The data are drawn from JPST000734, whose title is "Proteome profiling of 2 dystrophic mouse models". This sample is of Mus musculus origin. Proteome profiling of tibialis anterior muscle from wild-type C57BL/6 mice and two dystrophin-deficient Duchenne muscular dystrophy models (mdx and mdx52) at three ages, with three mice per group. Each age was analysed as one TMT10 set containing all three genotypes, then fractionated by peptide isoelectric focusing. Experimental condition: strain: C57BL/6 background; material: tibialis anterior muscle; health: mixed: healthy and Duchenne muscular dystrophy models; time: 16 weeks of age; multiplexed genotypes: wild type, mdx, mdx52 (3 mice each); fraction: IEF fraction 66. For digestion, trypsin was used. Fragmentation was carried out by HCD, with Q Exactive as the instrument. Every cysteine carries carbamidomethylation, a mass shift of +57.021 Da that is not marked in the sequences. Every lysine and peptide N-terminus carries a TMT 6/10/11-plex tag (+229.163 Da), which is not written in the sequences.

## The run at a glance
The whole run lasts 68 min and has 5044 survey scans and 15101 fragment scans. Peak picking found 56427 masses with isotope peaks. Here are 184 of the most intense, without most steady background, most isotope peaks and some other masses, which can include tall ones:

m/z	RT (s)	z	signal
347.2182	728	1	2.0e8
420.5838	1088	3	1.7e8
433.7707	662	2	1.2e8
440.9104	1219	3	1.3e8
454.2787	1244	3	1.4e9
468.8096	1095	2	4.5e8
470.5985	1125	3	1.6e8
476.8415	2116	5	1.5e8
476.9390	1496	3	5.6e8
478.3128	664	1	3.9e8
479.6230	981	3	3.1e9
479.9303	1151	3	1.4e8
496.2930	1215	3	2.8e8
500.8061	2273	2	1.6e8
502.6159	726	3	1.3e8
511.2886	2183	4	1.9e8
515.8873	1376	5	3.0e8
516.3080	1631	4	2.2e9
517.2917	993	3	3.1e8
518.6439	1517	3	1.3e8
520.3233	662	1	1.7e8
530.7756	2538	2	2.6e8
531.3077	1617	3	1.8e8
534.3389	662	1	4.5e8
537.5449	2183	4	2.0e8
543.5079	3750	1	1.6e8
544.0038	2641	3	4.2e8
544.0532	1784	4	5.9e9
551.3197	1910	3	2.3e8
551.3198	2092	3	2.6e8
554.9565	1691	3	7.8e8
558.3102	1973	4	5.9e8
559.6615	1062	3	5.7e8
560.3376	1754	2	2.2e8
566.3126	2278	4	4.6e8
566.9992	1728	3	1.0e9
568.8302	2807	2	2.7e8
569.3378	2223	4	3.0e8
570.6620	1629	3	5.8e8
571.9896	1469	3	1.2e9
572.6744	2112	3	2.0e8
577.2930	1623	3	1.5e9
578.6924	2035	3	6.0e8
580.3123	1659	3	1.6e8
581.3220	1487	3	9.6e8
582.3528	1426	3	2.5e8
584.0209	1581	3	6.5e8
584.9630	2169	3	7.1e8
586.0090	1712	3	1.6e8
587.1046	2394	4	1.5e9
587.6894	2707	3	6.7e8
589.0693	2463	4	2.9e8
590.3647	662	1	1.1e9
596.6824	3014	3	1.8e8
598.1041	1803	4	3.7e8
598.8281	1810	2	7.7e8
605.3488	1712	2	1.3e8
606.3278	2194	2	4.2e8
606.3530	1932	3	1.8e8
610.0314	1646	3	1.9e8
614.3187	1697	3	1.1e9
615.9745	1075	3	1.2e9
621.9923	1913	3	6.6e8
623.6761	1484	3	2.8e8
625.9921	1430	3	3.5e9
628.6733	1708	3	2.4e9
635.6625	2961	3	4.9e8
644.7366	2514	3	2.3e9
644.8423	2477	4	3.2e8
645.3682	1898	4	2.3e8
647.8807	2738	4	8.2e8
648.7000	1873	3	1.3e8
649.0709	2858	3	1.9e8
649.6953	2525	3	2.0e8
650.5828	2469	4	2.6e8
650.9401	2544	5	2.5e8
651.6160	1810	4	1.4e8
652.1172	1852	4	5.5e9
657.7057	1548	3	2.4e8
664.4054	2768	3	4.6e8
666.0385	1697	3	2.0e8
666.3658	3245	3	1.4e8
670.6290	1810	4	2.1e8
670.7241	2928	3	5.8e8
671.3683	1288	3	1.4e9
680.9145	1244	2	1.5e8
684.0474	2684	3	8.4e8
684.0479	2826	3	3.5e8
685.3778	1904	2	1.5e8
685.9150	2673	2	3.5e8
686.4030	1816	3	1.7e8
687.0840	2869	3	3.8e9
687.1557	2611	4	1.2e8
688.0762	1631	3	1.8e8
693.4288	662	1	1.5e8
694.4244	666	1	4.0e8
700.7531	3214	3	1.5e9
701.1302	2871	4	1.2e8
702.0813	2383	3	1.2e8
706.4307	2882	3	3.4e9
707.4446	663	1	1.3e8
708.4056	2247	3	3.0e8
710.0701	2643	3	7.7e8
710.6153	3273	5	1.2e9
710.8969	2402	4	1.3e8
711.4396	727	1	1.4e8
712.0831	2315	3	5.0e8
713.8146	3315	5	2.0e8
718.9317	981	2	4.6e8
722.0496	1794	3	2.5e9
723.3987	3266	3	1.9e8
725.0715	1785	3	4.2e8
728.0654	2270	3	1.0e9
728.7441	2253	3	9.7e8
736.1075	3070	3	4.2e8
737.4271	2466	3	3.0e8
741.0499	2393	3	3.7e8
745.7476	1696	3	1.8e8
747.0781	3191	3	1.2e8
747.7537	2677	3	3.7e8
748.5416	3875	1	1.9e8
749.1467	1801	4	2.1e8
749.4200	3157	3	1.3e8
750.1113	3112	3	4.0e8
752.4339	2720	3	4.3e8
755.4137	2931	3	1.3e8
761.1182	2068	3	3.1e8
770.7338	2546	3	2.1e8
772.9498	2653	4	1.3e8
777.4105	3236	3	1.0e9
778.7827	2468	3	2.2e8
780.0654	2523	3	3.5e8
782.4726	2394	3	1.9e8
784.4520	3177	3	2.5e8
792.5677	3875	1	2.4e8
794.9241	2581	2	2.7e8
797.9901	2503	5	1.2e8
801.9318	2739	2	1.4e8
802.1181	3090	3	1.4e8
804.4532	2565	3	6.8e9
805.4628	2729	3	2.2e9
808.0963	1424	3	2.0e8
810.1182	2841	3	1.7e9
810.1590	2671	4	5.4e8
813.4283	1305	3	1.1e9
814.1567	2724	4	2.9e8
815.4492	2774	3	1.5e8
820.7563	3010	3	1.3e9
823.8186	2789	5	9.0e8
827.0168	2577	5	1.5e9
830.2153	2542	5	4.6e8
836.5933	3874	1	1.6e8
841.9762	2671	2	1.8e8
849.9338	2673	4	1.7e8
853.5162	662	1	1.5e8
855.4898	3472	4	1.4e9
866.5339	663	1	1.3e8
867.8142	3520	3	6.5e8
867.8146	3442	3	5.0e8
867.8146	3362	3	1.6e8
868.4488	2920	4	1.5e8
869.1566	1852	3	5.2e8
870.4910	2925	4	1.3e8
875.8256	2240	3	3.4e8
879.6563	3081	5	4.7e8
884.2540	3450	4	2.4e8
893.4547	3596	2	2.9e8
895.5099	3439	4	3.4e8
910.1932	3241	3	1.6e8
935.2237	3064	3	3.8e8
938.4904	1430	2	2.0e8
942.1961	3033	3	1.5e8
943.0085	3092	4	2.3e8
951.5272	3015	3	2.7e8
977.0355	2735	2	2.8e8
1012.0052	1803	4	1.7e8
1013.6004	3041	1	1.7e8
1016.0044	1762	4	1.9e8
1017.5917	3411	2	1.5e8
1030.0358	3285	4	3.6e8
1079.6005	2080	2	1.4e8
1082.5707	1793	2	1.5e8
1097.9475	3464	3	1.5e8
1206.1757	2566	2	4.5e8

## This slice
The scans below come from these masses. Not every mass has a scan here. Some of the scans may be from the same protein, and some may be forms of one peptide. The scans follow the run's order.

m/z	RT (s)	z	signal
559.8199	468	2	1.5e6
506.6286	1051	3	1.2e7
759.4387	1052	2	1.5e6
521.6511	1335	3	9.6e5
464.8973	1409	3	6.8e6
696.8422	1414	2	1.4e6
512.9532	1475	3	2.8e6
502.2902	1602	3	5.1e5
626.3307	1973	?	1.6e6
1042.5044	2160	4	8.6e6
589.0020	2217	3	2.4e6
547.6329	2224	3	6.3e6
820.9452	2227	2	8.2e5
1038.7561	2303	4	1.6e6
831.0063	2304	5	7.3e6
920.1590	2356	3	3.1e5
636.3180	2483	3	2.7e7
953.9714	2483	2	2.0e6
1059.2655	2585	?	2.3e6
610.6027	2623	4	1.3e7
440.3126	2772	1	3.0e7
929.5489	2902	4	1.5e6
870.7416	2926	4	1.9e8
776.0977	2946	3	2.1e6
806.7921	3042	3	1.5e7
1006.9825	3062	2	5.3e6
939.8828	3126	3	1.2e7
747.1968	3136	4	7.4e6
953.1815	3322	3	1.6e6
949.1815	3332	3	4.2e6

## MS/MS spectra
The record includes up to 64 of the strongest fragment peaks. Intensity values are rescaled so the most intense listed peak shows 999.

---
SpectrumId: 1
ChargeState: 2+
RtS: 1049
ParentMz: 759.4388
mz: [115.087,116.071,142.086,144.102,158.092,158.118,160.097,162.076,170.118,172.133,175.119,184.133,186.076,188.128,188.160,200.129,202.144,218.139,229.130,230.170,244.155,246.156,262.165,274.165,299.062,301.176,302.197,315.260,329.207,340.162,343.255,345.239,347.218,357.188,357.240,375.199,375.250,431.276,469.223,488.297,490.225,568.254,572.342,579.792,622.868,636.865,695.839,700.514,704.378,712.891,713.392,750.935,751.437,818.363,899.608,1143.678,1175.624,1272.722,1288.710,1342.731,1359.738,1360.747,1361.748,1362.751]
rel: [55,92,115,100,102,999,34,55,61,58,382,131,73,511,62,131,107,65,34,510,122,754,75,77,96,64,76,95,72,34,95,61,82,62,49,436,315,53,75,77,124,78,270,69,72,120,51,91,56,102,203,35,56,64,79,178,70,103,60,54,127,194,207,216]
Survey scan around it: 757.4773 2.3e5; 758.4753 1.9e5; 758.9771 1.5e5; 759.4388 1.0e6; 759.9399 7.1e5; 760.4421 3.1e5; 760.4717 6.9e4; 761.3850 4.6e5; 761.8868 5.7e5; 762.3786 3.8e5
First choice: IKAQEDEAR (very high)
Source protein: Na(+)/H(+) exchange regulatory cofactor NHE-RF2 (Nherf2, Q9JHL1)
Fragment matches:
m/z 175.119: y1
m/z 246.156: y2
m/z 375.199: y3
m/z 490.225: y4
m/z 818.363: y7
m/z 1175.624: y8
m/z 343.255: b1
m/z 700.514: b2
m/z 899.608: b4
m/z 1143.678: b6
m/z 572.342: b6 2+
m/z 1272.722: b7
m/z 636.865: b7 2+
m/z 158.092: y1-NH3
m/z 229.130: y2-NH3
m/z 357.188: y3-H2O
m/z 315.260: a1
m/z 230.170: cleaved tag

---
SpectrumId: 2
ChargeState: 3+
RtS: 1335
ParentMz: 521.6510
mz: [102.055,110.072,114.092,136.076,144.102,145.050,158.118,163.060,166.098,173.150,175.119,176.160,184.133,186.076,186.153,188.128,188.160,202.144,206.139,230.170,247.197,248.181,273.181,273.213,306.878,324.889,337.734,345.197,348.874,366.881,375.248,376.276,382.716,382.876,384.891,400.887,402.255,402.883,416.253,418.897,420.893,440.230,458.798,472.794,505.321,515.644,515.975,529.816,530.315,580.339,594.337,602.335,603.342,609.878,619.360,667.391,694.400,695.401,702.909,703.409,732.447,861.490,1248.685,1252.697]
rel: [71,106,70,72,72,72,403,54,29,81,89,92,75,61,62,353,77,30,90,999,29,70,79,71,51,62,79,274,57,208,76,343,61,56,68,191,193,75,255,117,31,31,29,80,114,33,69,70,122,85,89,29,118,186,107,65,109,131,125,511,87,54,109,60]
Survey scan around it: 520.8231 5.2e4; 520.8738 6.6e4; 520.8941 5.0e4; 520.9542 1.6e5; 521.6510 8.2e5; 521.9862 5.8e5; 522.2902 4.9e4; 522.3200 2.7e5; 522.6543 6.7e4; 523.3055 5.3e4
First choice: DKQ(+0.98)LNEK (very high)
Source protein: ADP-ribose glycohydrolase MACROD1 (Macrod1, Q922B1)
Fragment matches:
m/z 376.276: y1
m/z 505.321: y2
m/z 619.360: y3
m/z 732.447: y4
m/z 861.490: y5
m/z 609.878: y6 2+
m/z 345.197: b1
m/z 416.253: b3 2+
m/z 472.794: b4 2+
m/z 529.816: b5 2+
m/z 594.337: b6 2+
m/z 602.335: y3-NH3
m/z 515.644: precursor-H2O 3+
m/z 515.975: precursor-NH3 3+
m/z 102.055: imm. E
m/z 230.170: cleaved tag

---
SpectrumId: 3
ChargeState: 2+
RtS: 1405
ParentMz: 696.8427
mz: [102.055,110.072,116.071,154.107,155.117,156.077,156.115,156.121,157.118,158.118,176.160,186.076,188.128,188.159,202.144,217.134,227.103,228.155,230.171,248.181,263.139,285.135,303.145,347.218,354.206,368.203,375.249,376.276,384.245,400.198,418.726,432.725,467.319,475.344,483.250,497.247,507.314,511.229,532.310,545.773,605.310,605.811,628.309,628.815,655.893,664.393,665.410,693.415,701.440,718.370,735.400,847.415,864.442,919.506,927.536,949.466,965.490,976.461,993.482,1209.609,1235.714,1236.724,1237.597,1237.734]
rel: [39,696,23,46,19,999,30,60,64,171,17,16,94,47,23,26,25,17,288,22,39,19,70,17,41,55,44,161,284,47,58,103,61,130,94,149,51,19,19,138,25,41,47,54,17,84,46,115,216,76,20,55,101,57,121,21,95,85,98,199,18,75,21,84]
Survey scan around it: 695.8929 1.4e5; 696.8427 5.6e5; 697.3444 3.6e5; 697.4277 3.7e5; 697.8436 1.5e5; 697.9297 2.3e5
First choice: YRGEEEPFH (very high)
Source protein: Myomesin 2 (Myom2, Q14BI5)
Fragment matches:
m/z 156.077: y1
m/z 303.145: y2
m/z 400.198: y3
m/z 735.400: b4
m/z 368.203: b4 2+
m/z 864.442: b5
m/z 432.725: b5 2+
m/z 993.482: b6
m/z 497.247: b6 2+
m/z 545.773: b7 2+
m/z 1237.597: b8
m/z 285.135: y2-H2O
m/z 511.229: y4-H2O
m/z 532.310: b2-NH3
m/z 718.370: b4-NH3
m/z 847.415: b5-NH3
m/z 976.461: b6-NH3
m/z 965.490: a6
m/z 1209.609: a8
m/z 227.103: int(EP)
m/z 102.055: imm. E
m/z 110.072: imm. H
m/z 230.171: cleaved tag

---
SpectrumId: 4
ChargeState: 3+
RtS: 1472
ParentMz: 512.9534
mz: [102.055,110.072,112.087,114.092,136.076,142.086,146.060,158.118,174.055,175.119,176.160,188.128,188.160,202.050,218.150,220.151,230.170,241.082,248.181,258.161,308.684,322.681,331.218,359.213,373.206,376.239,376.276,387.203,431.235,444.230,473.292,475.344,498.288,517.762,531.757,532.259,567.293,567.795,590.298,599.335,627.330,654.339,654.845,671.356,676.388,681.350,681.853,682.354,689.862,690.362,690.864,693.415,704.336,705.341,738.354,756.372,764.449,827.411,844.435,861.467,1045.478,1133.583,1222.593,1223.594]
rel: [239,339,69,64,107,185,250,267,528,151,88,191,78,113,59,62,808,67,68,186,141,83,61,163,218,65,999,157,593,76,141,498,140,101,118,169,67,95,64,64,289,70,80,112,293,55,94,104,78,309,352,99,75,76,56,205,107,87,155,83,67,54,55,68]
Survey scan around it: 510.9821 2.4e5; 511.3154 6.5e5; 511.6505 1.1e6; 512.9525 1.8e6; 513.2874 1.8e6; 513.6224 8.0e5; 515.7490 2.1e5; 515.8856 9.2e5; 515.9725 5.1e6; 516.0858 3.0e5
First choice: EREEAW(+31.99)VK (high)
Source protein: Serine/threonine-protein phosphatase 2A 56 kDa regulatory subunit gamma isoform (Ppp2r5c, Q60996)
Fragment matches:
m/z 376.276: y1
m/z 475.344: y2
m/z 693.415: y3
m/z 764.449: y4
m/z 359.213: b1
m/z 258.161: b2 2+
m/z 322.681: b3 2+
m/z 387.203: b4 2+
m/z 844.435: b5
m/z 531.757: b6 2+
m/z 676.388: y3-NH3
m/z 498.288: b2-NH3
m/z 627.330: b3-NH3
m/z 756.372: b4-NH3
m/z 827.411: b5-NH3
m/z 1045.478: b6-NH3
m/z 331.218: a1
m/z 102.055: imm. E
m/z 112.087: imm. R-NH3
m/z 230.170: cleaved tag

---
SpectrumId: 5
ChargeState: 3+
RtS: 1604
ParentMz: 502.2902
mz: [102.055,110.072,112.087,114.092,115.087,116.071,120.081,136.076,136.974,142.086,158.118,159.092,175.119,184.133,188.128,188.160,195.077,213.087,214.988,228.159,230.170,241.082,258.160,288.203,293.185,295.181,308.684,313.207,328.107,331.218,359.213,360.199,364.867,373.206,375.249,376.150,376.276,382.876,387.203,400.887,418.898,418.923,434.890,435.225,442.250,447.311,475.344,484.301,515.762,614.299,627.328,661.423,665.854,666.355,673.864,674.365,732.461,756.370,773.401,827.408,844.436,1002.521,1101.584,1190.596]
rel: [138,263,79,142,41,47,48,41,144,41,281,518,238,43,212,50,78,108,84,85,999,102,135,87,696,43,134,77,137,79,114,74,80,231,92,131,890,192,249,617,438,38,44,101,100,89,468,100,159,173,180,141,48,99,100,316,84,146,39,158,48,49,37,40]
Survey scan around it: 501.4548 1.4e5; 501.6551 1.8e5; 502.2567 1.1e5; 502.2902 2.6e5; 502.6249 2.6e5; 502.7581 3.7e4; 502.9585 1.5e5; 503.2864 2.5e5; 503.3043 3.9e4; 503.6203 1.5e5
Compared with scan 4, the neutral mass is about 31.99 Da lighter. Shared peaks include that scan's b1, b2 2+, b4 2+, b5, y1 and y2. Moved by the same mass, divided by the ion's charge: that scan's b6 2+ to 515.762, y3 to 661.423, y4 to 732.461.
First choice: EREEAWVK (very high)
Source protein: Serine/threonine-protein phosphatase 2A 56 kDa regulatory subunit gamma isoform (Ppp2r5c, Q60996)
Fragment matches:
m/z 376.276: y1
m/z 475.344: y2
m/z 661.423: y3
m/z 331.218: y3 2+
m/z 732.461: y4
m/z 359.213: b1
m/z 258.160: b2 2+
m/z 773.401: b4
m/z 387.203: b4 2+
m/z 844.436: b5
m/z 515.762: b6 2+
m/z 627.328: b3-NH3
m/z 756.370: b4-NH3
m/z 827.408: b5-NH3
m/z 102.055: imm. E
m/z 112.087: imm. R-NH3
m/z 159.092: imm. W
m/z 230.170: cleaved tag

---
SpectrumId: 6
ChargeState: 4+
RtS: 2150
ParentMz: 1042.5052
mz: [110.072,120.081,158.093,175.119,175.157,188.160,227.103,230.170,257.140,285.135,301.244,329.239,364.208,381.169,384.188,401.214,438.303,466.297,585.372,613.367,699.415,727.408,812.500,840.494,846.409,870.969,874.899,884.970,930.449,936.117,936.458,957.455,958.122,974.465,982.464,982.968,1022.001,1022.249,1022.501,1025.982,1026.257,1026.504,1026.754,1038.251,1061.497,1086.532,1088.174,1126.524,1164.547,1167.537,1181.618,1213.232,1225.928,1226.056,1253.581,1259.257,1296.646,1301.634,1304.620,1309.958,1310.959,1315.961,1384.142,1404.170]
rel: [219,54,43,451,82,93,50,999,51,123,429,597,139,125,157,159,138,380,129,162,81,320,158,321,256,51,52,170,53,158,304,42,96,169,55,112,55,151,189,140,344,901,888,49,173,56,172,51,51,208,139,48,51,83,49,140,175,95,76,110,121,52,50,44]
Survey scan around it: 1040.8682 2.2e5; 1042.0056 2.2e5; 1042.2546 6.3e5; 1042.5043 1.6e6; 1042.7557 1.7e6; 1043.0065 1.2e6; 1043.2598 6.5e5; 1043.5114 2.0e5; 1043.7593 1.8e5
First choice: VHFNLPEDDKDM(+15.99)EASSGSGAANTSQTRPNSFPER isolated at M+1 (high)
Source protein: Myopalladin (Mypn, Q5DTJ9)
Fragment matches:
m/z 175.119: y1
m/z 401.214: y3
m/z 846.409: y7
m/z 982.464: y19 2+
m/z 1025.982: y20 2+
m/z 1061.497: y21 2+
m/z 957.455: y25 3+
m/z 329.239: b1
m/z 466.297: b2
m/z 613.367: b3
m/z 727.408: b4
m/z 364.208: b4 2+
m/z 840.494: b5
m/z 1181.618: b8
m/z 1296.646: b9
m/z 884.970: b11 2+
m/z 158.093: y1-NH3
m/z 384.188: y3-NH3
m/z 1086.532: y9-NH3
m/z 1301.634: y11-NH3
m/z 301.244: a1
m/z 438.303: a2
m/z 585.372: a3
m/z 699.415: a4
m/z 812.500: a5
m/z 1026.257: precursor-CH4SO 4+
m/z 227.103: int(PE)
m/z 257.140: int(HF-CO)
m/z 285.135: int(HF)
m/z 110.072: imm. H
m/z 120.081: imm. F
m/z 230.170: cleaved tag
m/z 982.968: y19 2+ isotope
m/z 1026.504: precursor-CH4SO 4+ isotope
m/z 1026.754: precursor-CH4SO 4+ 2nd isotope

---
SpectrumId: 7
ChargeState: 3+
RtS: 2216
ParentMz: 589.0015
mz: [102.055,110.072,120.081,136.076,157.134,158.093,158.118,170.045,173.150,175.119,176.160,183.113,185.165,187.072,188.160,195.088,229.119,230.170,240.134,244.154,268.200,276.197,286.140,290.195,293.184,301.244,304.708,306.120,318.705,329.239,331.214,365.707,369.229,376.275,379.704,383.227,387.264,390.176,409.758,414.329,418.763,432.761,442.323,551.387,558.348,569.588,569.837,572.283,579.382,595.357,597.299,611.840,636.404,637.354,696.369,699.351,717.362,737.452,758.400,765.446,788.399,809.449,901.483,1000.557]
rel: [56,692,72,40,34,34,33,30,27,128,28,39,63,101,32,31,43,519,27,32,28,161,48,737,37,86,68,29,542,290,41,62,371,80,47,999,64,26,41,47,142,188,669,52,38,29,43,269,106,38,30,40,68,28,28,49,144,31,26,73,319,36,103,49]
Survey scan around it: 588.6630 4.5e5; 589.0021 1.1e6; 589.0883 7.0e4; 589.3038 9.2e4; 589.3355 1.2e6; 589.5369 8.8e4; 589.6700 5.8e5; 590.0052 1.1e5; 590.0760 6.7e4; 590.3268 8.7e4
First choice: VLHGEVIAEKD(-18.01)D (low) or VLHGEVIAEKDD(-18.01) (low) or VLHGEVIAE(-18.01)KDD (very low)
Too few site-determining ions to place the modification firmly.
Source protein: Very-long-chain (3R)-3-hydroxyacyl-CoA dehydratase 1 (Hacd1, Q9QY80)
Fragment matches, assuming the first:
m/z 717.362: y4
m/z 788.399: y5
m/z 901.483: y6
m/z 1000.557: y7
m/z 329.239: b1
m/z 442.323: b2
m/z 579.382: b3
m/z 290.195: b3 2+
m/z 636.404: b4
m/z 318.705: b4 2+
m/z 765.446: b5
m/z 383.227: b5 2+
m/z 432.761: b6 2+
m/z 699.351: y4-H2O
m/z 301.244: a1
m/z 414.329: a2
m/z 551.387: a3
m/z 737.452: a5
m/z 187.072: int(GE)
m/z 195.088: int(HG)
m/z 229.119: int(EV)
m/z 286.140: int(GEV)
m/z 558.348: int(AEK)
m/z 102.055: imm. E
m/z 110.072: imm. H
m/z 230.170: cleaved tag

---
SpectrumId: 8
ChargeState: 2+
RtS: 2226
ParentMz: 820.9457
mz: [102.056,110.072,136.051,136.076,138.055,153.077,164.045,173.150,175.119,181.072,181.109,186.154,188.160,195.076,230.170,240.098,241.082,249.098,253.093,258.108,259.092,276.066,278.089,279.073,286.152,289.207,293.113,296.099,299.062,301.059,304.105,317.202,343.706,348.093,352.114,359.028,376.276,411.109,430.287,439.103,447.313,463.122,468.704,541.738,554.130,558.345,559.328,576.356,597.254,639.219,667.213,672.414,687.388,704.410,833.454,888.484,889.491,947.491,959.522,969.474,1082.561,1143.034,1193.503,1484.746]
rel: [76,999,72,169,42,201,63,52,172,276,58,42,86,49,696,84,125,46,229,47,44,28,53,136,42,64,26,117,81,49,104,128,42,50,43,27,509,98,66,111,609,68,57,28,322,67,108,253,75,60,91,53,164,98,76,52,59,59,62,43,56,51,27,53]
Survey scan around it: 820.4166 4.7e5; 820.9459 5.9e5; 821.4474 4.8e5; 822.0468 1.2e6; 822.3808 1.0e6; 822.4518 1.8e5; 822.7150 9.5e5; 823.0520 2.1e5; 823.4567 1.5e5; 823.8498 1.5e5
First choice: SLELSEALQHER (very high)
Source protein: Pericentrin (Pcnt, P48725)
Fragment matches:
m/z 175.119: y1
m/z 969.474: y8
m/z 1082.561: y9
m/z 317.202: b1
m/z 430.287: b2
m/z 559.328: b3
m/z 672.414: b4
m/z 888.484: b6
m/z 959.522: b7
m/z 286.152: y2-H2O
m/z 289.207: a1
m/z 102.056: imm. E
m/z 110.072: imm. H
m/z 230.170: cleaved tag

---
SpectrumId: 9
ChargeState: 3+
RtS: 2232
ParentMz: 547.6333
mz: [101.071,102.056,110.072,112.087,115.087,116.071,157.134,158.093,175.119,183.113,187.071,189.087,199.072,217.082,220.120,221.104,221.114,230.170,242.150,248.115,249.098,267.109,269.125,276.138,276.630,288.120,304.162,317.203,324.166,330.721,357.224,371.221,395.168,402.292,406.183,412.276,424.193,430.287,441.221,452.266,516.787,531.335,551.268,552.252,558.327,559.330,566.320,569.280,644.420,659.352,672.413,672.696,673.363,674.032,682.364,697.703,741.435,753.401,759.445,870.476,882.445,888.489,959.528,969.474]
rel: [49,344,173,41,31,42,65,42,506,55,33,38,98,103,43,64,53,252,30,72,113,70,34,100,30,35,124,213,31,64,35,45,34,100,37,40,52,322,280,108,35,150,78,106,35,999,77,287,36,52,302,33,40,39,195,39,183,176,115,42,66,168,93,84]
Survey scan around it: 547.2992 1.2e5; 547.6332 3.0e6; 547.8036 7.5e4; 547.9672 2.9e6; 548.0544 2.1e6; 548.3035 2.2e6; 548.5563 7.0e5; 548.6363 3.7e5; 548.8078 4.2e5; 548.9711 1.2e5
Same neutral mass as scan 8, at another charge and at about the same time. The peaks in common include scan 8's b1, b2, b3, b4, b6, b7, y1 and y8.
First choice: SLELSEALQHER (very high)
Source protein: Pericentrin (Pcnt, P48725)
Fragment matches:
m/z 175.119: y1
m/z 304.162: y2
m/z 441.221: y3
m/z 221.114: y3 2+
m/z 569.280: y4
m/z 682.364: y5
m/z 753.401: y6
m/z 882.445: y7
m/z 969.474: y8
m/z 317.203: b1
m/z 430.287: b2
m/z 559.330: b3
m/z 672.413: b4
m/z 759.445: b5
m/z 888.489: b6
m/z 959.528: b7
m/z 158.093: y1-NH3
m/z 424.193: y3-NH3
m/z 551.268: y4-H2O
m/z 552.252: y4-NH3
m/z 276.138: y4-H2O 2+
m/z 276.630: y4-NH3 2+
m/z 412.276: b2-H2O
m/z 741.435: b5-H2O
m/z 870.476: b6-H2O
m/z 402.292: a2
m/z 531.335: a3
m/z 644.420: a4
m/z 189.087: int(SE-CO)
m/z 199.072: int(SE-H2O)
m/z 217.082: int(SE)
m/z 242.150: int(LQ)
m/z 249.098: int(HE-H2O)
m/z 267.109: int(HE)
m/z 288.120: int(SEA)
m/z 395.168: int(QHE)
m/z 101.071: imm. Q
m/z 102.056: imm. E
m/z 110.072: imm. H
m/z 112.087: imm. R-NH3
m/z 230.170: cleaved tag

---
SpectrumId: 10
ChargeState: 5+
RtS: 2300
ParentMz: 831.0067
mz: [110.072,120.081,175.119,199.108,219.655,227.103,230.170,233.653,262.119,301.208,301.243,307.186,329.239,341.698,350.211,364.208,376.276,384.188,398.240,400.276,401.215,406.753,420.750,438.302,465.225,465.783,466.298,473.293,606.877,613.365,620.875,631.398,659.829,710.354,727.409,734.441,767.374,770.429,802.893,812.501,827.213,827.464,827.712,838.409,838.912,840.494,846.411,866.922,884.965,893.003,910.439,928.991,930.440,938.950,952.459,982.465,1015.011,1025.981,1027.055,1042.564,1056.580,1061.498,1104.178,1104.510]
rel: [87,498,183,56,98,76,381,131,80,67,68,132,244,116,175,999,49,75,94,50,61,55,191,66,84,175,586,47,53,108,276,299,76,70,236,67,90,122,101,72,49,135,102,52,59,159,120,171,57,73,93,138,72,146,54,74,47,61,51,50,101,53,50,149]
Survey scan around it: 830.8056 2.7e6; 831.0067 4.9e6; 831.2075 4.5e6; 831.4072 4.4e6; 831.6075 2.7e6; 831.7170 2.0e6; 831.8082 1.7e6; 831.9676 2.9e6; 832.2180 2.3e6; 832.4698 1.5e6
First choice: VHFNLPEDDKDMEASSGSGAANTSQTRPNSFPER isolated at M+1 (very high)
Source protein: Myopalladin (Mypn, Q5DTJ9)
Fragment matches:
m/z 175.119: y1
m/z 401.215: y3
m/z 846.411: y7
m/z 659.829: y11 2+
m/z 710.354: y12 2+
m/z 767.374: y13 2+
m/z 802.893: y14 2+
m/z 838.409: y15 2+
m/z 866.922: y16 2+
m/z 910.439: y17 2+
m/z 938.950: y18 2+
m/z 982.465: y19 2+
m/z 1025.981: y20 2+
m/z 1061.498: y21 2+
m/z 1104.178: y29 3+
m/z 329.239: b1
m/z 466.298: b2
m/z 233.653: b2 2+
m/z 613.365: b3
m/z 307.186: b3 2+
m/z 727.409: b4
m/z 364.208: b4 2+
m/z 840.494: b5
m/z 420.750: b5 2+
m/z 884.965: b11 2+
m/z 1015.011: b13 2+
m/z 384.188: y3-NH3
m/z 930.440: y18-NH3 2+
m/z 301.243: a1
m/z 438.302: a2
m/z 812.501: a5
m/z 199.108: int(PE-CO)
m/z 227.103: int(PE)
m/z 262.119: int(FN)
m/z 473.293: int(DK)
m/z 110.072: imm. H
m/z 120.081: imm. F
m/z 230.170: cleaved tag
m/z 838.912: y15 2+ isotope
m/z 1104.510: y29 3+ isotope

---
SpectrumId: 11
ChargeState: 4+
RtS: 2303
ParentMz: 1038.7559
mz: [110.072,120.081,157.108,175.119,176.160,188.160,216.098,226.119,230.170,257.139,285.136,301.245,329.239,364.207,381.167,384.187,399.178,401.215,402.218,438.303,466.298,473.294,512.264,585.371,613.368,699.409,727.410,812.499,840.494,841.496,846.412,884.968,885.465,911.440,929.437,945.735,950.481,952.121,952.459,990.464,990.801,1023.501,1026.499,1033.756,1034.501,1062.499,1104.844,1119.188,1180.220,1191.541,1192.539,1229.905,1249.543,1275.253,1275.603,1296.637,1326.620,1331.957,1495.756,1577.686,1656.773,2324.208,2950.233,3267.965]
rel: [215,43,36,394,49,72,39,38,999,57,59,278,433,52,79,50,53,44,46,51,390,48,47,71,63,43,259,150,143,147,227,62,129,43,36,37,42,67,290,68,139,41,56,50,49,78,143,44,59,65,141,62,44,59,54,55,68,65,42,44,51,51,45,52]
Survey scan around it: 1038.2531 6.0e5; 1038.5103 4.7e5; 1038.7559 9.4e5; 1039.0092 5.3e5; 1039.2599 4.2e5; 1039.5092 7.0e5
First choice: VHFNLPEDDKDMEASSGSGAANTSQTRPNSFPER isolated at M+2 (high)
Source protein: Myopalladin (Mypn, Q5DTJ9)
Fragment matches:
m/z 175.119: y1
m/z 401.215: y3
m/z 846.412: y7
m/z 1191.541: y23 2+
m/z 952.121: y25 3+
m/z 990.464: y26 3+
m/z 329.239: b1
m/z 466.298: b2
m/z 613.368: b3
m/z 727.410: b4
m/z 364.207: b4 2+
m/z 840.494: b5
m/z 1296.637: b9
m/z 884.968: b11 2+
m/z 950.481: b12 2+
m/z 157.108: y1-H2O
m/z 384.187: y3-NH3
m/z 301.245: a1
m/z 438.303: a2
m/z 585.371: a3
m/z 699.409: a4
m/z 812.499: a5
m/z 1033.756: precursor-H2O 4+
m/z 216.098: int(NT)
m/z 257.139: int(HF-CO)
m/z 285.136: int(HF)
m/z 399.178: int(HFN)
m/z 473.294: int(DK)
m/z 512.264: int(HFNL)
m/z 929.437: int(PEDDKD)
m/z 110.072: imm. H
m/z 120.081: imm. F
m/z 230.170: cleaved tag
m/z 841.496: b5 isotope
m/z 885.465: b11 2+ isotope
m/z 952.459: y25 3+ isotope
m/z 990.801: y26 3+ isotope

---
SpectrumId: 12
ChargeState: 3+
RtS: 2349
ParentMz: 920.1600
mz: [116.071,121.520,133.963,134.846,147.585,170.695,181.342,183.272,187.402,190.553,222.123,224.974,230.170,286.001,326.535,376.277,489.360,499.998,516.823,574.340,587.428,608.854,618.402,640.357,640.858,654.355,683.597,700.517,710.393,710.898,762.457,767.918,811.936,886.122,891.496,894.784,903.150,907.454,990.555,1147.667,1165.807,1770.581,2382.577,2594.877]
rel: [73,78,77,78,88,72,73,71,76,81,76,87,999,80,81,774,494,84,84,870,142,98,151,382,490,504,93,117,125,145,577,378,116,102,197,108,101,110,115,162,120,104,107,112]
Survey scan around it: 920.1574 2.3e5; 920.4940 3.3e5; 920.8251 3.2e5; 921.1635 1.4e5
First choice: KISSASDCINSM(+15.99)VEGSELK (very high)
Source protein: Inactive phospholipase C-like protein 2 (Plcl2, Q8K394)
Fragment matches:
m/z 376.277: y1
m/z 489.360: y2
m/z 618.402: y3
m/z 762.457: y5
m/z 891.496: y6
m/z 990.555: y7
m/z 587.428: b1
m/z 700.517: b2
m/z 516.823: b6 2+
m/z 1147.667: b7
m/z 574.340: b7 2+
m/z 654.355: b8 2+
m/z 710.898: b9 2+
m/z 767.918: b10 2+
m/z 230.170: cleaved tag

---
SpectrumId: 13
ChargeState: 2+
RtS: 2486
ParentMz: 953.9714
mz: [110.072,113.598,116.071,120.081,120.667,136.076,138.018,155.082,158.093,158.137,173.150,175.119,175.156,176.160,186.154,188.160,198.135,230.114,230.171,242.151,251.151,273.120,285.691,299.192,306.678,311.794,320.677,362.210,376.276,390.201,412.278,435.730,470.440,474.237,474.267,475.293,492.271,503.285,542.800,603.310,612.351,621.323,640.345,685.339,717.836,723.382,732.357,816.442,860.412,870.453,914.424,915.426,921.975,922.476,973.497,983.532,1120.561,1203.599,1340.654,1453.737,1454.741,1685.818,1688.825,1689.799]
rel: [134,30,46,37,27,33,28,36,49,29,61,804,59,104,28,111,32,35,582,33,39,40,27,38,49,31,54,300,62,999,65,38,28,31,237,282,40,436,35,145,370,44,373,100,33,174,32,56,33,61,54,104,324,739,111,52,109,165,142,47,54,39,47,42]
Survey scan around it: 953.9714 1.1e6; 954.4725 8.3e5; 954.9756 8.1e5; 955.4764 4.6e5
First choice: CLHM(+15.99)FLQEEAIDR (very high)
Source protein: Sorting nexin-12 (Snx12, O70493)
Fragment matches:
m/z 175.119: y1
m/z 474.267: y4
m/z 603.310: y5
m/z 732.357: y6
m/z 860.412: y7
m/z 973.497: y8
m/z 1120.561: y9
m/z 390.201: b1
m/z 503.285: b2
m/z 640.345: b3
m/z 158.093: y1-NH3
m/z 273.120: y2-NH3
m/z 1203.599: y10-CH4SO
m/z 1340.654: y11-CH4SO
m/z 1453.737: y12-CH4SO
m/z 723.382: b4-CH4SO
m/z 870.453: b5-CH4SO
m/z 983.532: b6-CH4SO
m/z 362.210: a1
m/z 475.293: a2
m/z 612.351: a3
m/z 921.975: precursor-CH4SO 2+
m/z 242.151: int(LQ)
m/z 251.151: int(LH)
m/z 110.072: imm. H
m/z 120.081: imm. F
m/z 230.171: cleaved tag
m/z 1454.741: y12-CH4SO isotope

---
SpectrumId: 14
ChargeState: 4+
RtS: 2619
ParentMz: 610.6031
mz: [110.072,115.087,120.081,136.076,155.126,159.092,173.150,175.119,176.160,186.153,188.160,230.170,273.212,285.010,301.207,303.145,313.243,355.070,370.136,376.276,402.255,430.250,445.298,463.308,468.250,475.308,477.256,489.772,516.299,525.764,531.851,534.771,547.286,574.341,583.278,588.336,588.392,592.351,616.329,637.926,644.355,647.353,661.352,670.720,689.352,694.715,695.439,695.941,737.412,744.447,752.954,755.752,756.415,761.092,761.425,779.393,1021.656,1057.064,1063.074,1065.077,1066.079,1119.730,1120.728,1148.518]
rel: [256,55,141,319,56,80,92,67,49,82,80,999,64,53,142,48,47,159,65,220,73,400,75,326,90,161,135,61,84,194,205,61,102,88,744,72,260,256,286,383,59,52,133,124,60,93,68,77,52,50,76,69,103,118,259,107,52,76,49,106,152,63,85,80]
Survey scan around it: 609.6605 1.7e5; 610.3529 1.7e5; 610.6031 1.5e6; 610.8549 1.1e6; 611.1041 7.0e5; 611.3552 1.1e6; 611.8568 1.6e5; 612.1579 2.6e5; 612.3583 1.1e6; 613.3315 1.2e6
First choice: AEWYRDDVLLKESK (very high)
Source protein: Myomesin 2 (Myom2, Q14BI5)
Fragment matches:
m/z 376.276: y1
m/z 463.308: y2
m/z 592.351: y3
m/z 475.308: y4 2+
m/z 531.851: y5 2+
m/z 588.392: y6 2+
m/z 637.926: y7 2+
m/z 695.439: y8 2+
m/z 752.954: y9 2+
m/z 670.720: y12 3+
m/z 301.207: b1
m/z 430.250: b2
m/z 616.329: b3
m/z 779.393: b4
m/z 468.250: b5 2+
m/z 525.764: b6 2+
m/z 583.278: b7 2+
m/z 689.352: b9 2+
m/z 445.298: y2-H2O
m/z 574.341: y3-H2O
m/z 744.447: y9-NH3 2+
m/z 1148.518: b7-NH3
m/z 273.212: a1
m/z 402.255: a2
m/z 588.336: a3
m/z 136.076: imm. Y
m/z 159.092: imm. W
m/z 230.170: cleaved tag
m/z 695.941: y8 2+ isotope

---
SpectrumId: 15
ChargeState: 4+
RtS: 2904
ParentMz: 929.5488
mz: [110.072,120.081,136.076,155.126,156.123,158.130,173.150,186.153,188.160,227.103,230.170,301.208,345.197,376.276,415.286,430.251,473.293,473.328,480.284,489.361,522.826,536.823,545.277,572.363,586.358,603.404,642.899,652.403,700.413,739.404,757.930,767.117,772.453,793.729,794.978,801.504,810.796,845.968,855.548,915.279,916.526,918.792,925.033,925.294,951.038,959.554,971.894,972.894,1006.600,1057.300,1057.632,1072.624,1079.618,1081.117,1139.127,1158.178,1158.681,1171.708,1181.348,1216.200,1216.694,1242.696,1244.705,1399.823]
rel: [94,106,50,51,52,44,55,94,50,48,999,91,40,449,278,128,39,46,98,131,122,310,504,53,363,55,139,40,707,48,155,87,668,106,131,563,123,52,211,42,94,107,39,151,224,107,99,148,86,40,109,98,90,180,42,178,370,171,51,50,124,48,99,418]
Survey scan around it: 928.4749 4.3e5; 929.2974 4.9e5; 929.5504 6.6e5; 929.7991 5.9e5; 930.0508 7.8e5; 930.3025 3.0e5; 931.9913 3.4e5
First choice: AEN(+0.98)GKLVINGKPITIFQERDPTNIK isolated at M+2 (high)
Source protein: Glyceraldehyde-3-phosphate dehydrogenase (Gapdh, P16858)
Fragment matches:
m/z 376.276: y1
m/z 489.361: y2
m/z 603.404: y3
m/z 801.504: y5
m/z 916.526: y6
m/z 845.968: y12 2+
m/z 951.038: y14 2+
m/z 1158.178: y16 2+
m/z 772.453: y16 3+
m/z 301.208: b1
m/z 430.251: b2
m/z 545.277: b3
m/z 959.554: b5
m/z 480.284: b5 2+
m/z 536.823: b6 2+
m/z 1171.708: b7
m/z 586.358: b7 2+
m/z 642.899: b8 2+
m/z 415.286: int(GK)
m/z 120.081: imm. F
m/z 230.170: cleaved tag
m/z 1158.681: y16 2+ isotope

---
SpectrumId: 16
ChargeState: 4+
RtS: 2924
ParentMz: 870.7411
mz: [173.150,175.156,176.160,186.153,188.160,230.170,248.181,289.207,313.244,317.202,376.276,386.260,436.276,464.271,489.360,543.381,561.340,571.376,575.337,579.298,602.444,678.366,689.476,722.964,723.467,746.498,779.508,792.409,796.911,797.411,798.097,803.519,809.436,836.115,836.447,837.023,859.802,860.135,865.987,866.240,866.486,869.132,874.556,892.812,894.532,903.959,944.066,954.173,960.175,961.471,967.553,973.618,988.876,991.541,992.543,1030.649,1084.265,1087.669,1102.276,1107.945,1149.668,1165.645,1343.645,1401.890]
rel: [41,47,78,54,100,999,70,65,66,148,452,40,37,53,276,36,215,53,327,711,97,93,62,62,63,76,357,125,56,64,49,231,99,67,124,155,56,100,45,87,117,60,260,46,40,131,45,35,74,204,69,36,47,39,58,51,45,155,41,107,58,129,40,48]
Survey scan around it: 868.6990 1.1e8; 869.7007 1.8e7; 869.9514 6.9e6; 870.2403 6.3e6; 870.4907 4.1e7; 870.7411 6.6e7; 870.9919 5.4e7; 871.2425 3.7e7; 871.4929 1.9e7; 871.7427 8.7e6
First choice: SFDVNKPGCEVDDLKGGVAGGSILK isolated at M+1 (high)
Source protein: Eukaryotic translation initiation factor 2 subunit 3, X-linked (Eif2s3x, Q9Z0N1) (or a close relative)
Fragment matches:
m/z 376.276: y1
m/z 489.360: y2
m/z 602.444: y3
m/z 689.476: y4
m/z 746.498: y5
m/z 803.519: y6
m/z 874.556: y7
m/z 973.618: y8
m/z 1030.649: y9
m/z 1087.669: y10
m/z 722.964: y11 2+
m/z 779.508: y12 2+
m/z 837.023: y13 2+
m/z 894.532: y14 2+
m/z 944.066: y15 2+
m/z 1165.645: y19 2+
m/z 967.553: y22 3+
m/z 317.202: b1
m/z 464.271: b2
m/z 579.298: b3
m/z 678.366: b4
m/z 792.409: b5
m/z 1149.668: b6
m/z 575.337: b6 2+
m/z 796.911: b10 2+
m/z 903.959: b12 2+
m/z 961.471: b13 2+
m/z 798.097: b15 3+
m/z 836.115: b17 3+
m/z 869.132: b18 3+
m/z 892.812: b19 3+
m/z 289.207: a1
m/z 436.276: a2
m/z 865.987: precursor-H2O 4+
m/z 866.240: precursor-NH3 4+
m/z 571.376: int(VNK)
m/z 230.170: cleaved tag
m/z 723.467: y11 2+ isotope
m/z 797.411: b10 2+ isotope
m/z 836.447: b17 3+ isotope
m/z 866.486: precursor-NH3 4+ isotope

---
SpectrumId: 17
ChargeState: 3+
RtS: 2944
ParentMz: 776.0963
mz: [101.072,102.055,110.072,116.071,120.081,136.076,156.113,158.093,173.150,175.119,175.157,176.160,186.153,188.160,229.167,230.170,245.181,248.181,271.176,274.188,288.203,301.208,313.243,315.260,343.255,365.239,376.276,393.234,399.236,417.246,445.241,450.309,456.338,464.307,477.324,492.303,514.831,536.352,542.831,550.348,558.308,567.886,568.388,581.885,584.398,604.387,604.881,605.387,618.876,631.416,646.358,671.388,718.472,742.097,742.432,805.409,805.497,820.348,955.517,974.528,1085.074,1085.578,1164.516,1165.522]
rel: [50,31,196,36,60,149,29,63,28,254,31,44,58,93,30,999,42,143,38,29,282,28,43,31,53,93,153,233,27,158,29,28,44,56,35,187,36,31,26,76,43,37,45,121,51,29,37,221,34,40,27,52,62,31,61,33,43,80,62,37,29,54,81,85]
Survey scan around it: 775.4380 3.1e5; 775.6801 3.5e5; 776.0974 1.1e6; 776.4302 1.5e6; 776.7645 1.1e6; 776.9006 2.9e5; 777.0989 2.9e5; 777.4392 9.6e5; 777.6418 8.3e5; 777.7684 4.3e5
First choice: YVLISKPTEW(+31.99)SDELR (high)
Source protein: E3 ubiquitin-protein ligase UBR2 (Ubr2, Q6WKZ8)
Fragment matches:
m/z 175.119: y1
m/z 288.203: y2
m/z 417.246: y3
m/z 1164.516: y9
m/z 393.234: b1
m/z 492.303: b2
m/z 605.387: b3
m/z 718.472: b4
m/z 805.497: b5
m/z 581.885: b6 2+
m/z 955.517: b12 2+
m/z 158.093: y1-NH3
m/z 271.176: y2-NH3
m/z 399.236: y3-H2O
m/z 820.348: y6-NH3
m/z 365.239: a1
m/z 464.307: a2
m/z 102.055: imm. E
m/z 136.076: imm. Y
m/z 230.170: cleaved tag
m/z 1165.522: y9 isotope

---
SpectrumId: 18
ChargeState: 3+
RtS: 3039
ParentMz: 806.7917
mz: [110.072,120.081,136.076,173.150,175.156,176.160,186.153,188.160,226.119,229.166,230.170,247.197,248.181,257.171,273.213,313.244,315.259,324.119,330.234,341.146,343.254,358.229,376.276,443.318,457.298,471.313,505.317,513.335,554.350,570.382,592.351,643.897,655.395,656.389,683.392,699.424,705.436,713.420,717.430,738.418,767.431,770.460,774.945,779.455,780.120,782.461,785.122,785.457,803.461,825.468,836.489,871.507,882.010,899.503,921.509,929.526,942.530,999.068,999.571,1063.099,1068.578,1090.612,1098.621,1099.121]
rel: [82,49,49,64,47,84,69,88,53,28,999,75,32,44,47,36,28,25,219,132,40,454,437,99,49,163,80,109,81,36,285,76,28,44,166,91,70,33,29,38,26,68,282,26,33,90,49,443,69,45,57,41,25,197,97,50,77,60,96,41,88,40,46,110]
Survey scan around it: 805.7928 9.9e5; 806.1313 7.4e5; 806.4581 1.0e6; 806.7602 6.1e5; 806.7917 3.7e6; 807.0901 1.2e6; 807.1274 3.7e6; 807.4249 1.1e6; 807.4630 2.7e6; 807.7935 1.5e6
First choice: QLM(+15.99)EVFKFDTISEK (very high)
Source protein: Antithrombin-III (Serpinc1, P32261)
Fragment matches:
m/z 376.276: y1
m/z 505.317: y2
m/z 592.351: y3
m/z 705.436: y4
m/z 921.509: y6
m/z 1068.578: y7
m/z 713.420: y8 2+
m/z 836.489: y10 2+
m/z 358.229: b1
m/z 471.313: b2
m/z 554.350: b3-CH4SO
m/z 683.392: b4-CH4SO
m/z 782.461: b5-CH4SO
m/z 929.526: b6-CH4SO
m/z 330.234: a1
m/z 443.318: a2
m/z 785.457: precursor-CH4SO 3+
m/z 767.431: int(FKFD)
m/z 120.081: imm. F
m/z 230.170: cleaved tag

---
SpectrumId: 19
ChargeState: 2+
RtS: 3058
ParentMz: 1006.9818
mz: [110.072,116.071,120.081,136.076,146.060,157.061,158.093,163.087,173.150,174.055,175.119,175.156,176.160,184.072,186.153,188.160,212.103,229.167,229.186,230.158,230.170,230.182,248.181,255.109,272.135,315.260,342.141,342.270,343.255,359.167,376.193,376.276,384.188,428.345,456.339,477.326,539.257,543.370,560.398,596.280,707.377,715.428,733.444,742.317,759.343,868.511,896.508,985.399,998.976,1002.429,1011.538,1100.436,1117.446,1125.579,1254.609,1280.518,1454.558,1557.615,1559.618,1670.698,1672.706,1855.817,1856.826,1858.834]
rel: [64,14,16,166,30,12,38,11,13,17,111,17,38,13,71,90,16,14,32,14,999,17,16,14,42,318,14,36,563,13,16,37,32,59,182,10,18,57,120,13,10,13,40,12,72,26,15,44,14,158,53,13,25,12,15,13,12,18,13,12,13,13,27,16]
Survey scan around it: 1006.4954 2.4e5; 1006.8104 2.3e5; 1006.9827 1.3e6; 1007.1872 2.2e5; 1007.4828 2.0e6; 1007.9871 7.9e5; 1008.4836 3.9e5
First choice: LISW(+3.99)YDNEYGYSNR (high)
Source protein: Glyceraldehyde-3-phosphate dehydrogenase (Gapdh, P16858)
Fragment matches:
m/z 175.119: y1
m/z 376.193: y3
m/z 539.257: y4
m/z 596.280: y5
m/z 759.343: y6
m/z 1002.429: y8
m/z 1117.446: y9
m/z 1280.518: y10
m/z 1557.615: y12
m/z 1670.698: y13
m/z 343.255: b1
m/z 456.339: b2
m/z 543.370: b3
m/z 733.444: b4
m/z 896.508: b5
m/z 1011.538: b6
m/z 1125.579: b7
m/z 158.093: y1-NH3
m/z 272.135: y2-NH3
m/z 359.167: y3-NH3
m/z 742.317: y6-NH3
m/z 985.399: y8-NH3
m/z 1100.436: y9-NH3
m/z 715.428: b4-H2O
m/z 315.260: a1
m/z 428.345: a2
m/z 868.511: a5
m/z 136.076: imm. Y
m/z 230.170: cleaved tag

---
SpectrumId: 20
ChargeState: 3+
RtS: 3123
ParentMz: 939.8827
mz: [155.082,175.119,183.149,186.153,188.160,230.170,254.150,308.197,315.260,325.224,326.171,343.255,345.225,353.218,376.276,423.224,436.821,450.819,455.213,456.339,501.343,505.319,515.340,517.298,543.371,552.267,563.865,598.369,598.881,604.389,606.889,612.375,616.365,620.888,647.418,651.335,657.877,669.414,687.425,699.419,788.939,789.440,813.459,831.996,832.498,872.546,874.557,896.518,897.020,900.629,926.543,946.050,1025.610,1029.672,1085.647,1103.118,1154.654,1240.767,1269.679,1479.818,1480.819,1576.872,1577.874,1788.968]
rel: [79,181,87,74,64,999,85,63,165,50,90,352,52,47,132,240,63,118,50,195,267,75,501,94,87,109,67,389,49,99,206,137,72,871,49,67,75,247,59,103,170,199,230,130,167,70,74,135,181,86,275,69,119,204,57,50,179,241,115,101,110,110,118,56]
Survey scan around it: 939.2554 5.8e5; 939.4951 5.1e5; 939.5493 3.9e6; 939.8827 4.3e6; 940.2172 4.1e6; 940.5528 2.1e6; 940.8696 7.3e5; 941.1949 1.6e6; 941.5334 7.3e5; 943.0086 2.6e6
First choice: LLSKEPNPPIDEVINTPGVVAR isolated at M+1 (very high)
Source protein: Importin subunit alpha-5 (Kpna1, Q60960)
Fragment matches:
m/z 175.119: y1
m/z 345.225: y3
m/z 598.369: y6
m/z 699.419: y7
m/z 813.459: y8
m/z 926.543: y9
m/z 1025.610: y10
m/z 1154.654: y11
m/z 1269.679: y12
m/z 1479.818: y14
m/z 1576.872: y15
m/z 788.939: y15 2+
m/z 343.255: b1
m/z 456.339: b2
m/z 543.371: b3
m/z 900.629: b4
m/z 450.819: b4 2+
m/z 1029.672: b5
m/z 515.340: b5 2+
m/z 563.865: b6 2+
m/z 1240.767: b7
m/z 620.888: b7 2+
m/z 669.414: b8 2+
m/z 831.996: b11 2+
m/z 896.518: b12 2+
m/z 946.050: b13 2+
m/z 612.375: b7-NH3 2+
m/z 315.260: a1
m/z 155.082: int(PG)
m/z 254.150: int(PGV)
m/z 308.197: int(PPI)
m/z 326.171: int(PID)
m/z 353.218: int(PGVV)
m/z 423.224: int(PPID)
m/z 455.213: int(PIDE)
m/z 552.267: int(PPIDE)
m/z 651.335: int(PPIDEV)
m/z 687.425: int(LSKE)
m/z 230.170: cleaved tag
m/z 789.440: y15 2+ isotope
m/z 832.498: b11 2+ isotope
m/z 897.020: b12 2+ isotope
m/z 1480.819: y14 isotope
m/z 1577.874: y15 isotope

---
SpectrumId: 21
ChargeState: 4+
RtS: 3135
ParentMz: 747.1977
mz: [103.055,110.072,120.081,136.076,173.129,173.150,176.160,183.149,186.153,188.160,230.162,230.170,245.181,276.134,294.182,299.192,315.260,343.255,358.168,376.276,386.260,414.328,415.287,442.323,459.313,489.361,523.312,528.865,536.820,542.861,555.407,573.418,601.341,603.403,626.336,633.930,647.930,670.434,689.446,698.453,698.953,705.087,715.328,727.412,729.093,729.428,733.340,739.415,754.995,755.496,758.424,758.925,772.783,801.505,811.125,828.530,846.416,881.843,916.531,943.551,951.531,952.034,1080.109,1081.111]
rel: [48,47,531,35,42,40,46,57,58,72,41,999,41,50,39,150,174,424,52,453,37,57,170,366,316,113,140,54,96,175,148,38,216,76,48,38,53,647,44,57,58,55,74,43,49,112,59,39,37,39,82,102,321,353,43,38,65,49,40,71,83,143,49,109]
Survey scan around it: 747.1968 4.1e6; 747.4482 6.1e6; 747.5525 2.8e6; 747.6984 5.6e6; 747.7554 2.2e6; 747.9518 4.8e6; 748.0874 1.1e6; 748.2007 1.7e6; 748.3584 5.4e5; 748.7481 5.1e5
First choice: LVIN(+0.98)GKPITIFQ(+0.98)ERDPTNIK (high) or LVIN(+0.98)GKPITIFQERDPTNIK isolated at M+1 (very low)
Either deamidation, or the instrument picked a heavier isotope.
Source protein: Glyceraldehyde-3-phosphate dehydrogenase (Gapdh, P16858)
Fragment matches, assuming the first:
m/z 376.276: y1
m/z 489.361: y2
m/z 245.181: y2 2+
m/z 603.403: y3
m/z 801.505: y5
m/z 916.531: y6
m/z 536.820: y7 2+
m/z 601.341: y8 2+
m/z 951.531: y14 2+
m/z 772.783: y16 3+
m/z 811.125: y17 3+
m/z 881.843: y19 3+
m/z 343.255: b1
m/z 442.323: b2
m/z 555.407: b3
m/z 670.434: b4
m/z 542.861: b6 2+
m/z 647.930: b8 2+
m/z 698.453: b9 2+
m/z 754.995: b10 2+
m/z 828.530: b11 2+
m/z 729.093: b15 3+
m/z 689.446: b9-H2O 2+
m/z 315.260: a1
m/z 414.328: a2
m/z 415.287: int(GK)
m/z 120.081: imm. F
m/z 230.170: cleaved tag
m/z 698.953: b9 2+ isotope
m/z 729.428: b15 3+ isotope
m/z 755.496: b10 2+ isotope
m/z 952.034: y14 2+ isotope

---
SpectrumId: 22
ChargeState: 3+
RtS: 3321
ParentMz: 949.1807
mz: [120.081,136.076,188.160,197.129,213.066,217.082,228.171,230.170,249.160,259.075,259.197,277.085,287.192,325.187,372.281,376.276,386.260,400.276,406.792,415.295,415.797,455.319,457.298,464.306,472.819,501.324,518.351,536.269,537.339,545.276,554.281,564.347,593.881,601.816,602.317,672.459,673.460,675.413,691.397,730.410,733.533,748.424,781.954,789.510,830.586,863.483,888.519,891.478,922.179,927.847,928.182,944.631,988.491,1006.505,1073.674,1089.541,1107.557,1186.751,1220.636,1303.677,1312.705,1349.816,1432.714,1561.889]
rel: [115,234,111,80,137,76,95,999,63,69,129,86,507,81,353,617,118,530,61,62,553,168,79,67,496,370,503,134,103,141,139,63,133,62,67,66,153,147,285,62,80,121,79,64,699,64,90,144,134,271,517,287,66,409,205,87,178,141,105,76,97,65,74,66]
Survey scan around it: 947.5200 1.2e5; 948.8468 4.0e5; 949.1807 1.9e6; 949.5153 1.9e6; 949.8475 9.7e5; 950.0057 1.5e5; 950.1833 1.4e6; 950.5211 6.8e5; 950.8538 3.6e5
First choice: GITW(+3.99)GEETLM(+15.99)EYLENPKK (high)
Source protein: Cytochrome c (CYCS, P62894, Bos taurus), a common contaminant
Fragment matches:
m/z 376.276: y1
m/z 733.533: y2
m/z 830.586: y3
m/z 415.797: y3 2+
m/z 944.631: y4
m/z 472.819: y4 2+
m/z 1073.674: y5
m/z 537.339: y5 2+
m/z 1186.751: y6
m/z 593.881: y6 2+
m/z 1349.816: y7
m/z 675.413: y7 2+
m/z 287.192: b1
m/z 400.276: b2
m/z 501.324: b3
m/z 691.397: b4
m/z 748.424: b5
m/z 1006.505: b7
m/z 1107.557: b8
m/z 1220.636: b9
m/z 464.306: y4-NH3 2+
m/z 730.410: b5-H2O
m/z 988.491: b7-H2O
m/z 1089.541: b8-H2O
m/z 1303.677: b10-CH4SO
m/z 1432.714: b11-CH4SO
m/z 259.197: a1
m/z 372.281: a2
m/z 927.847: precursor-CH4SO 3+
m/z 259.075: int(M(+15.99)E-H2O)
m/z 277.085: int(M(+15.99)E)
m/z 455.319: int(PK)
m/z 136.076: imm. Y
m/z 230.170: cleaved tag
m/z 928.182: precursor-CH4SO 3+ isotope

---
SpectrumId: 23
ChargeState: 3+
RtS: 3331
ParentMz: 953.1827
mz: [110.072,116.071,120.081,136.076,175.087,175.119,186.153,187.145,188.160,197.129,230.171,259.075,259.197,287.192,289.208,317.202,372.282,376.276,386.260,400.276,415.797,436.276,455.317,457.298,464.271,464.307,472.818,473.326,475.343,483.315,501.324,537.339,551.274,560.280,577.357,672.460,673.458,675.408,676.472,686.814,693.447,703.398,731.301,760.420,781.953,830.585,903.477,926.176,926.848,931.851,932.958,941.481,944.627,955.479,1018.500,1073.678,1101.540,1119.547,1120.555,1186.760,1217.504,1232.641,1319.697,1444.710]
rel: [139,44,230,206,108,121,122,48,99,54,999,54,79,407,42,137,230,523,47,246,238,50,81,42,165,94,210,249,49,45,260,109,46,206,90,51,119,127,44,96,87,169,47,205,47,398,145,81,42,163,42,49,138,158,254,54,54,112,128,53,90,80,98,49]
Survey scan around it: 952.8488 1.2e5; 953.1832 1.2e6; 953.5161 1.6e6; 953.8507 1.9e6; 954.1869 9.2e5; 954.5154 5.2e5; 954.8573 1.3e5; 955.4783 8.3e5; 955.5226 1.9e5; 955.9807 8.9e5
Relative to scan 22, the neutral mass is about 12.01 Da heavier. The peaks in common include scan 22's y3, y3 2+, y4, y4 2+, y5, y5 2+, y6 and y7 2+. Moved by the same mass: scan 22's b4 to 703.398, b5 to 760.420, b7 to 1018.500, b8 to 1119.547, b9 to 1232.641.
First choice: GITW(+15.99)GEETLM(+15.99)EYLENPKK (high)
Source protein: Cytochrome c (CYCS, P62894, Bos taurus), a common contaminant
Fragment matches:
m/z 376.276: y1
m/z 830.585: y3
m/z 415.797: y3 2+
m/z 944.627: y4
m/z 472.818: y4 2+
m/z 1073.678: y5
m/z 537.339: y5 2+
m/z 1186.760: y6
m/z 675.408: y7 2+
m/z 287.192: b1
m/z 400.276: b2
m/z 501.324: b3
m/z 703.398: b4
m/z 760.420: b5
m/z 1018.500: b7
m/z 1119.547: b8
m/z 1232.641: b9
m/z 464.307: y4-NH3 2+
m/z 483.315: b3-H2O
m/z 1101.540: b8-H2O
m/z 1444.710: b11-CH4SO
m/z 259.197: a1
m/z 372.282: a2
m/z 473.326: a3
m/z 931.851: precursor-CH4SO 3+
m/z 455.317: int(PK)
m/z 136.076: imm. Y
m/z 230.171: cleaved tag
m/z 1120.555: b8 isotope

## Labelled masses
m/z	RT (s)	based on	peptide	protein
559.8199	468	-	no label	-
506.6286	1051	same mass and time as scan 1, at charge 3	IKAQEDEAR	Nherf2
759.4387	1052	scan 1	IKAQEDEAR	Nherf2
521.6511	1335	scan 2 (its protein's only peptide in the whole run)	DKQ(+0.98)LNEK	Macrod1 (rests on one peptide)
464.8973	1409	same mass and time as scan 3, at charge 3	YRGEEEPFH	Myom2
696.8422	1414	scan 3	YRGEEEPFH	Myom2
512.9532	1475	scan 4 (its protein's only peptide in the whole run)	EREEAW(+31.99)VK	Ppp2r5c (rests on one peptide)
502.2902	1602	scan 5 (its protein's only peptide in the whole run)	EREEAWVK	Ppp2r5c (rests on one peptide)
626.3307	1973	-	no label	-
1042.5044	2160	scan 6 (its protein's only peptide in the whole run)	VHFNLPEDDKDM(+15.99)EASSGSGAANTSQTRPNSFPER isolated at M+1	Mypn (rests on one peptide)
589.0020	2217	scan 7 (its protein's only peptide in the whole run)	VLHGEVIAEKD(-18.01)D (site uncertain)	Hacd1 (rests on one peptide)
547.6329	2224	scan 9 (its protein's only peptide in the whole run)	SLELSEALQHER	Pcnt (rests on one peptide)
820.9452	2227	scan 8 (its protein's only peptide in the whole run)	SLELSEALQHER	Pcnt (rests on one peptide)
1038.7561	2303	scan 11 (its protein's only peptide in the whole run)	VHFNLPEDDKDMEASSGSGAANTSQTRPNSFPER isolated at M+2	Mypn (rests on one peptide)
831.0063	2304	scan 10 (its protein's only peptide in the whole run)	VHFNLPEDDKDMEASSGSGAANTSQTRPNSFPER isolated at M+1	Mypn (rests on one peptide)
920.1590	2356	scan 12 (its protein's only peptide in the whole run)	KISSASDCINSM(+15.99)VEGSELK	Plcl2 (rests on one peptide)
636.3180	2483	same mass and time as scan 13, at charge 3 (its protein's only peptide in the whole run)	CLHM(+15.99)FLQEEAIDR	Snx12 (rests on one peptide)
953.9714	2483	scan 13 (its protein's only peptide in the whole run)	CLHM(+15.99)FLQEEAIDR	Snx12 (rests on one peptide)
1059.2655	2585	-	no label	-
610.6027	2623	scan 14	AEWYRDDVLLKESK	Myom2
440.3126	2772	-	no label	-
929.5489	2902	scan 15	AEN(+0.98)GKLVINGKPITIFQERDPTNIK isolated at M+2	Gapdh
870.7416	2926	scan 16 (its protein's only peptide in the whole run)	SFDVNKPGCEVDDLKGGVAGGSILK isolated at M+1	Eif2s3x (or a close relative) (rests on one peptide)
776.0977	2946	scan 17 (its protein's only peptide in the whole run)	YVLISKPTEW(+31.99)SDELR	Ubr2 (rests on one peptide)
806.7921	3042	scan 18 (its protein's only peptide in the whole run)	QLM(+15.99)EVFKFDTISEK	Serpinc1 (rests on one peptide)
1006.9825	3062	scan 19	LISW(+3.99)YDNEYGYSNR	Gapdh
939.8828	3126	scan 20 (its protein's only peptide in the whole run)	LLSKEPNPPIDEVINTPGVVAR isolated at M+1	Kpna1 (rests on one peptide)
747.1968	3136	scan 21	LVIN(+0.98)GKPITIFQ(+0.98)ERDPTNIK	Gapdh
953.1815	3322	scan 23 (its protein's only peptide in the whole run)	GITW(+15.99)GEETLM(+15.99)EYLENPKK	CYCS of Bos taurus, a contaminant (rests on one peptide)
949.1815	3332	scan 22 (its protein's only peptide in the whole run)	GITW(+3.99)GEETLM(+15.99)EYLENPKK	CYCS of Bos taurus, a contaminant (rests on one peptide)

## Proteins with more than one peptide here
- Scans 3 and 14: 2 peptides of Myomesin 2 (Myom2, Q14BI5). These scans cover residues 249-257 and 314-327 of its 1463 residues.
- Scans 15, 19 and 21: 3 peptides of Glyceraldehyde-3-phosphate dehydrogenase (Gapdh, P16858). These scans cover residues 60-84 and 308-321 of its 333 residues.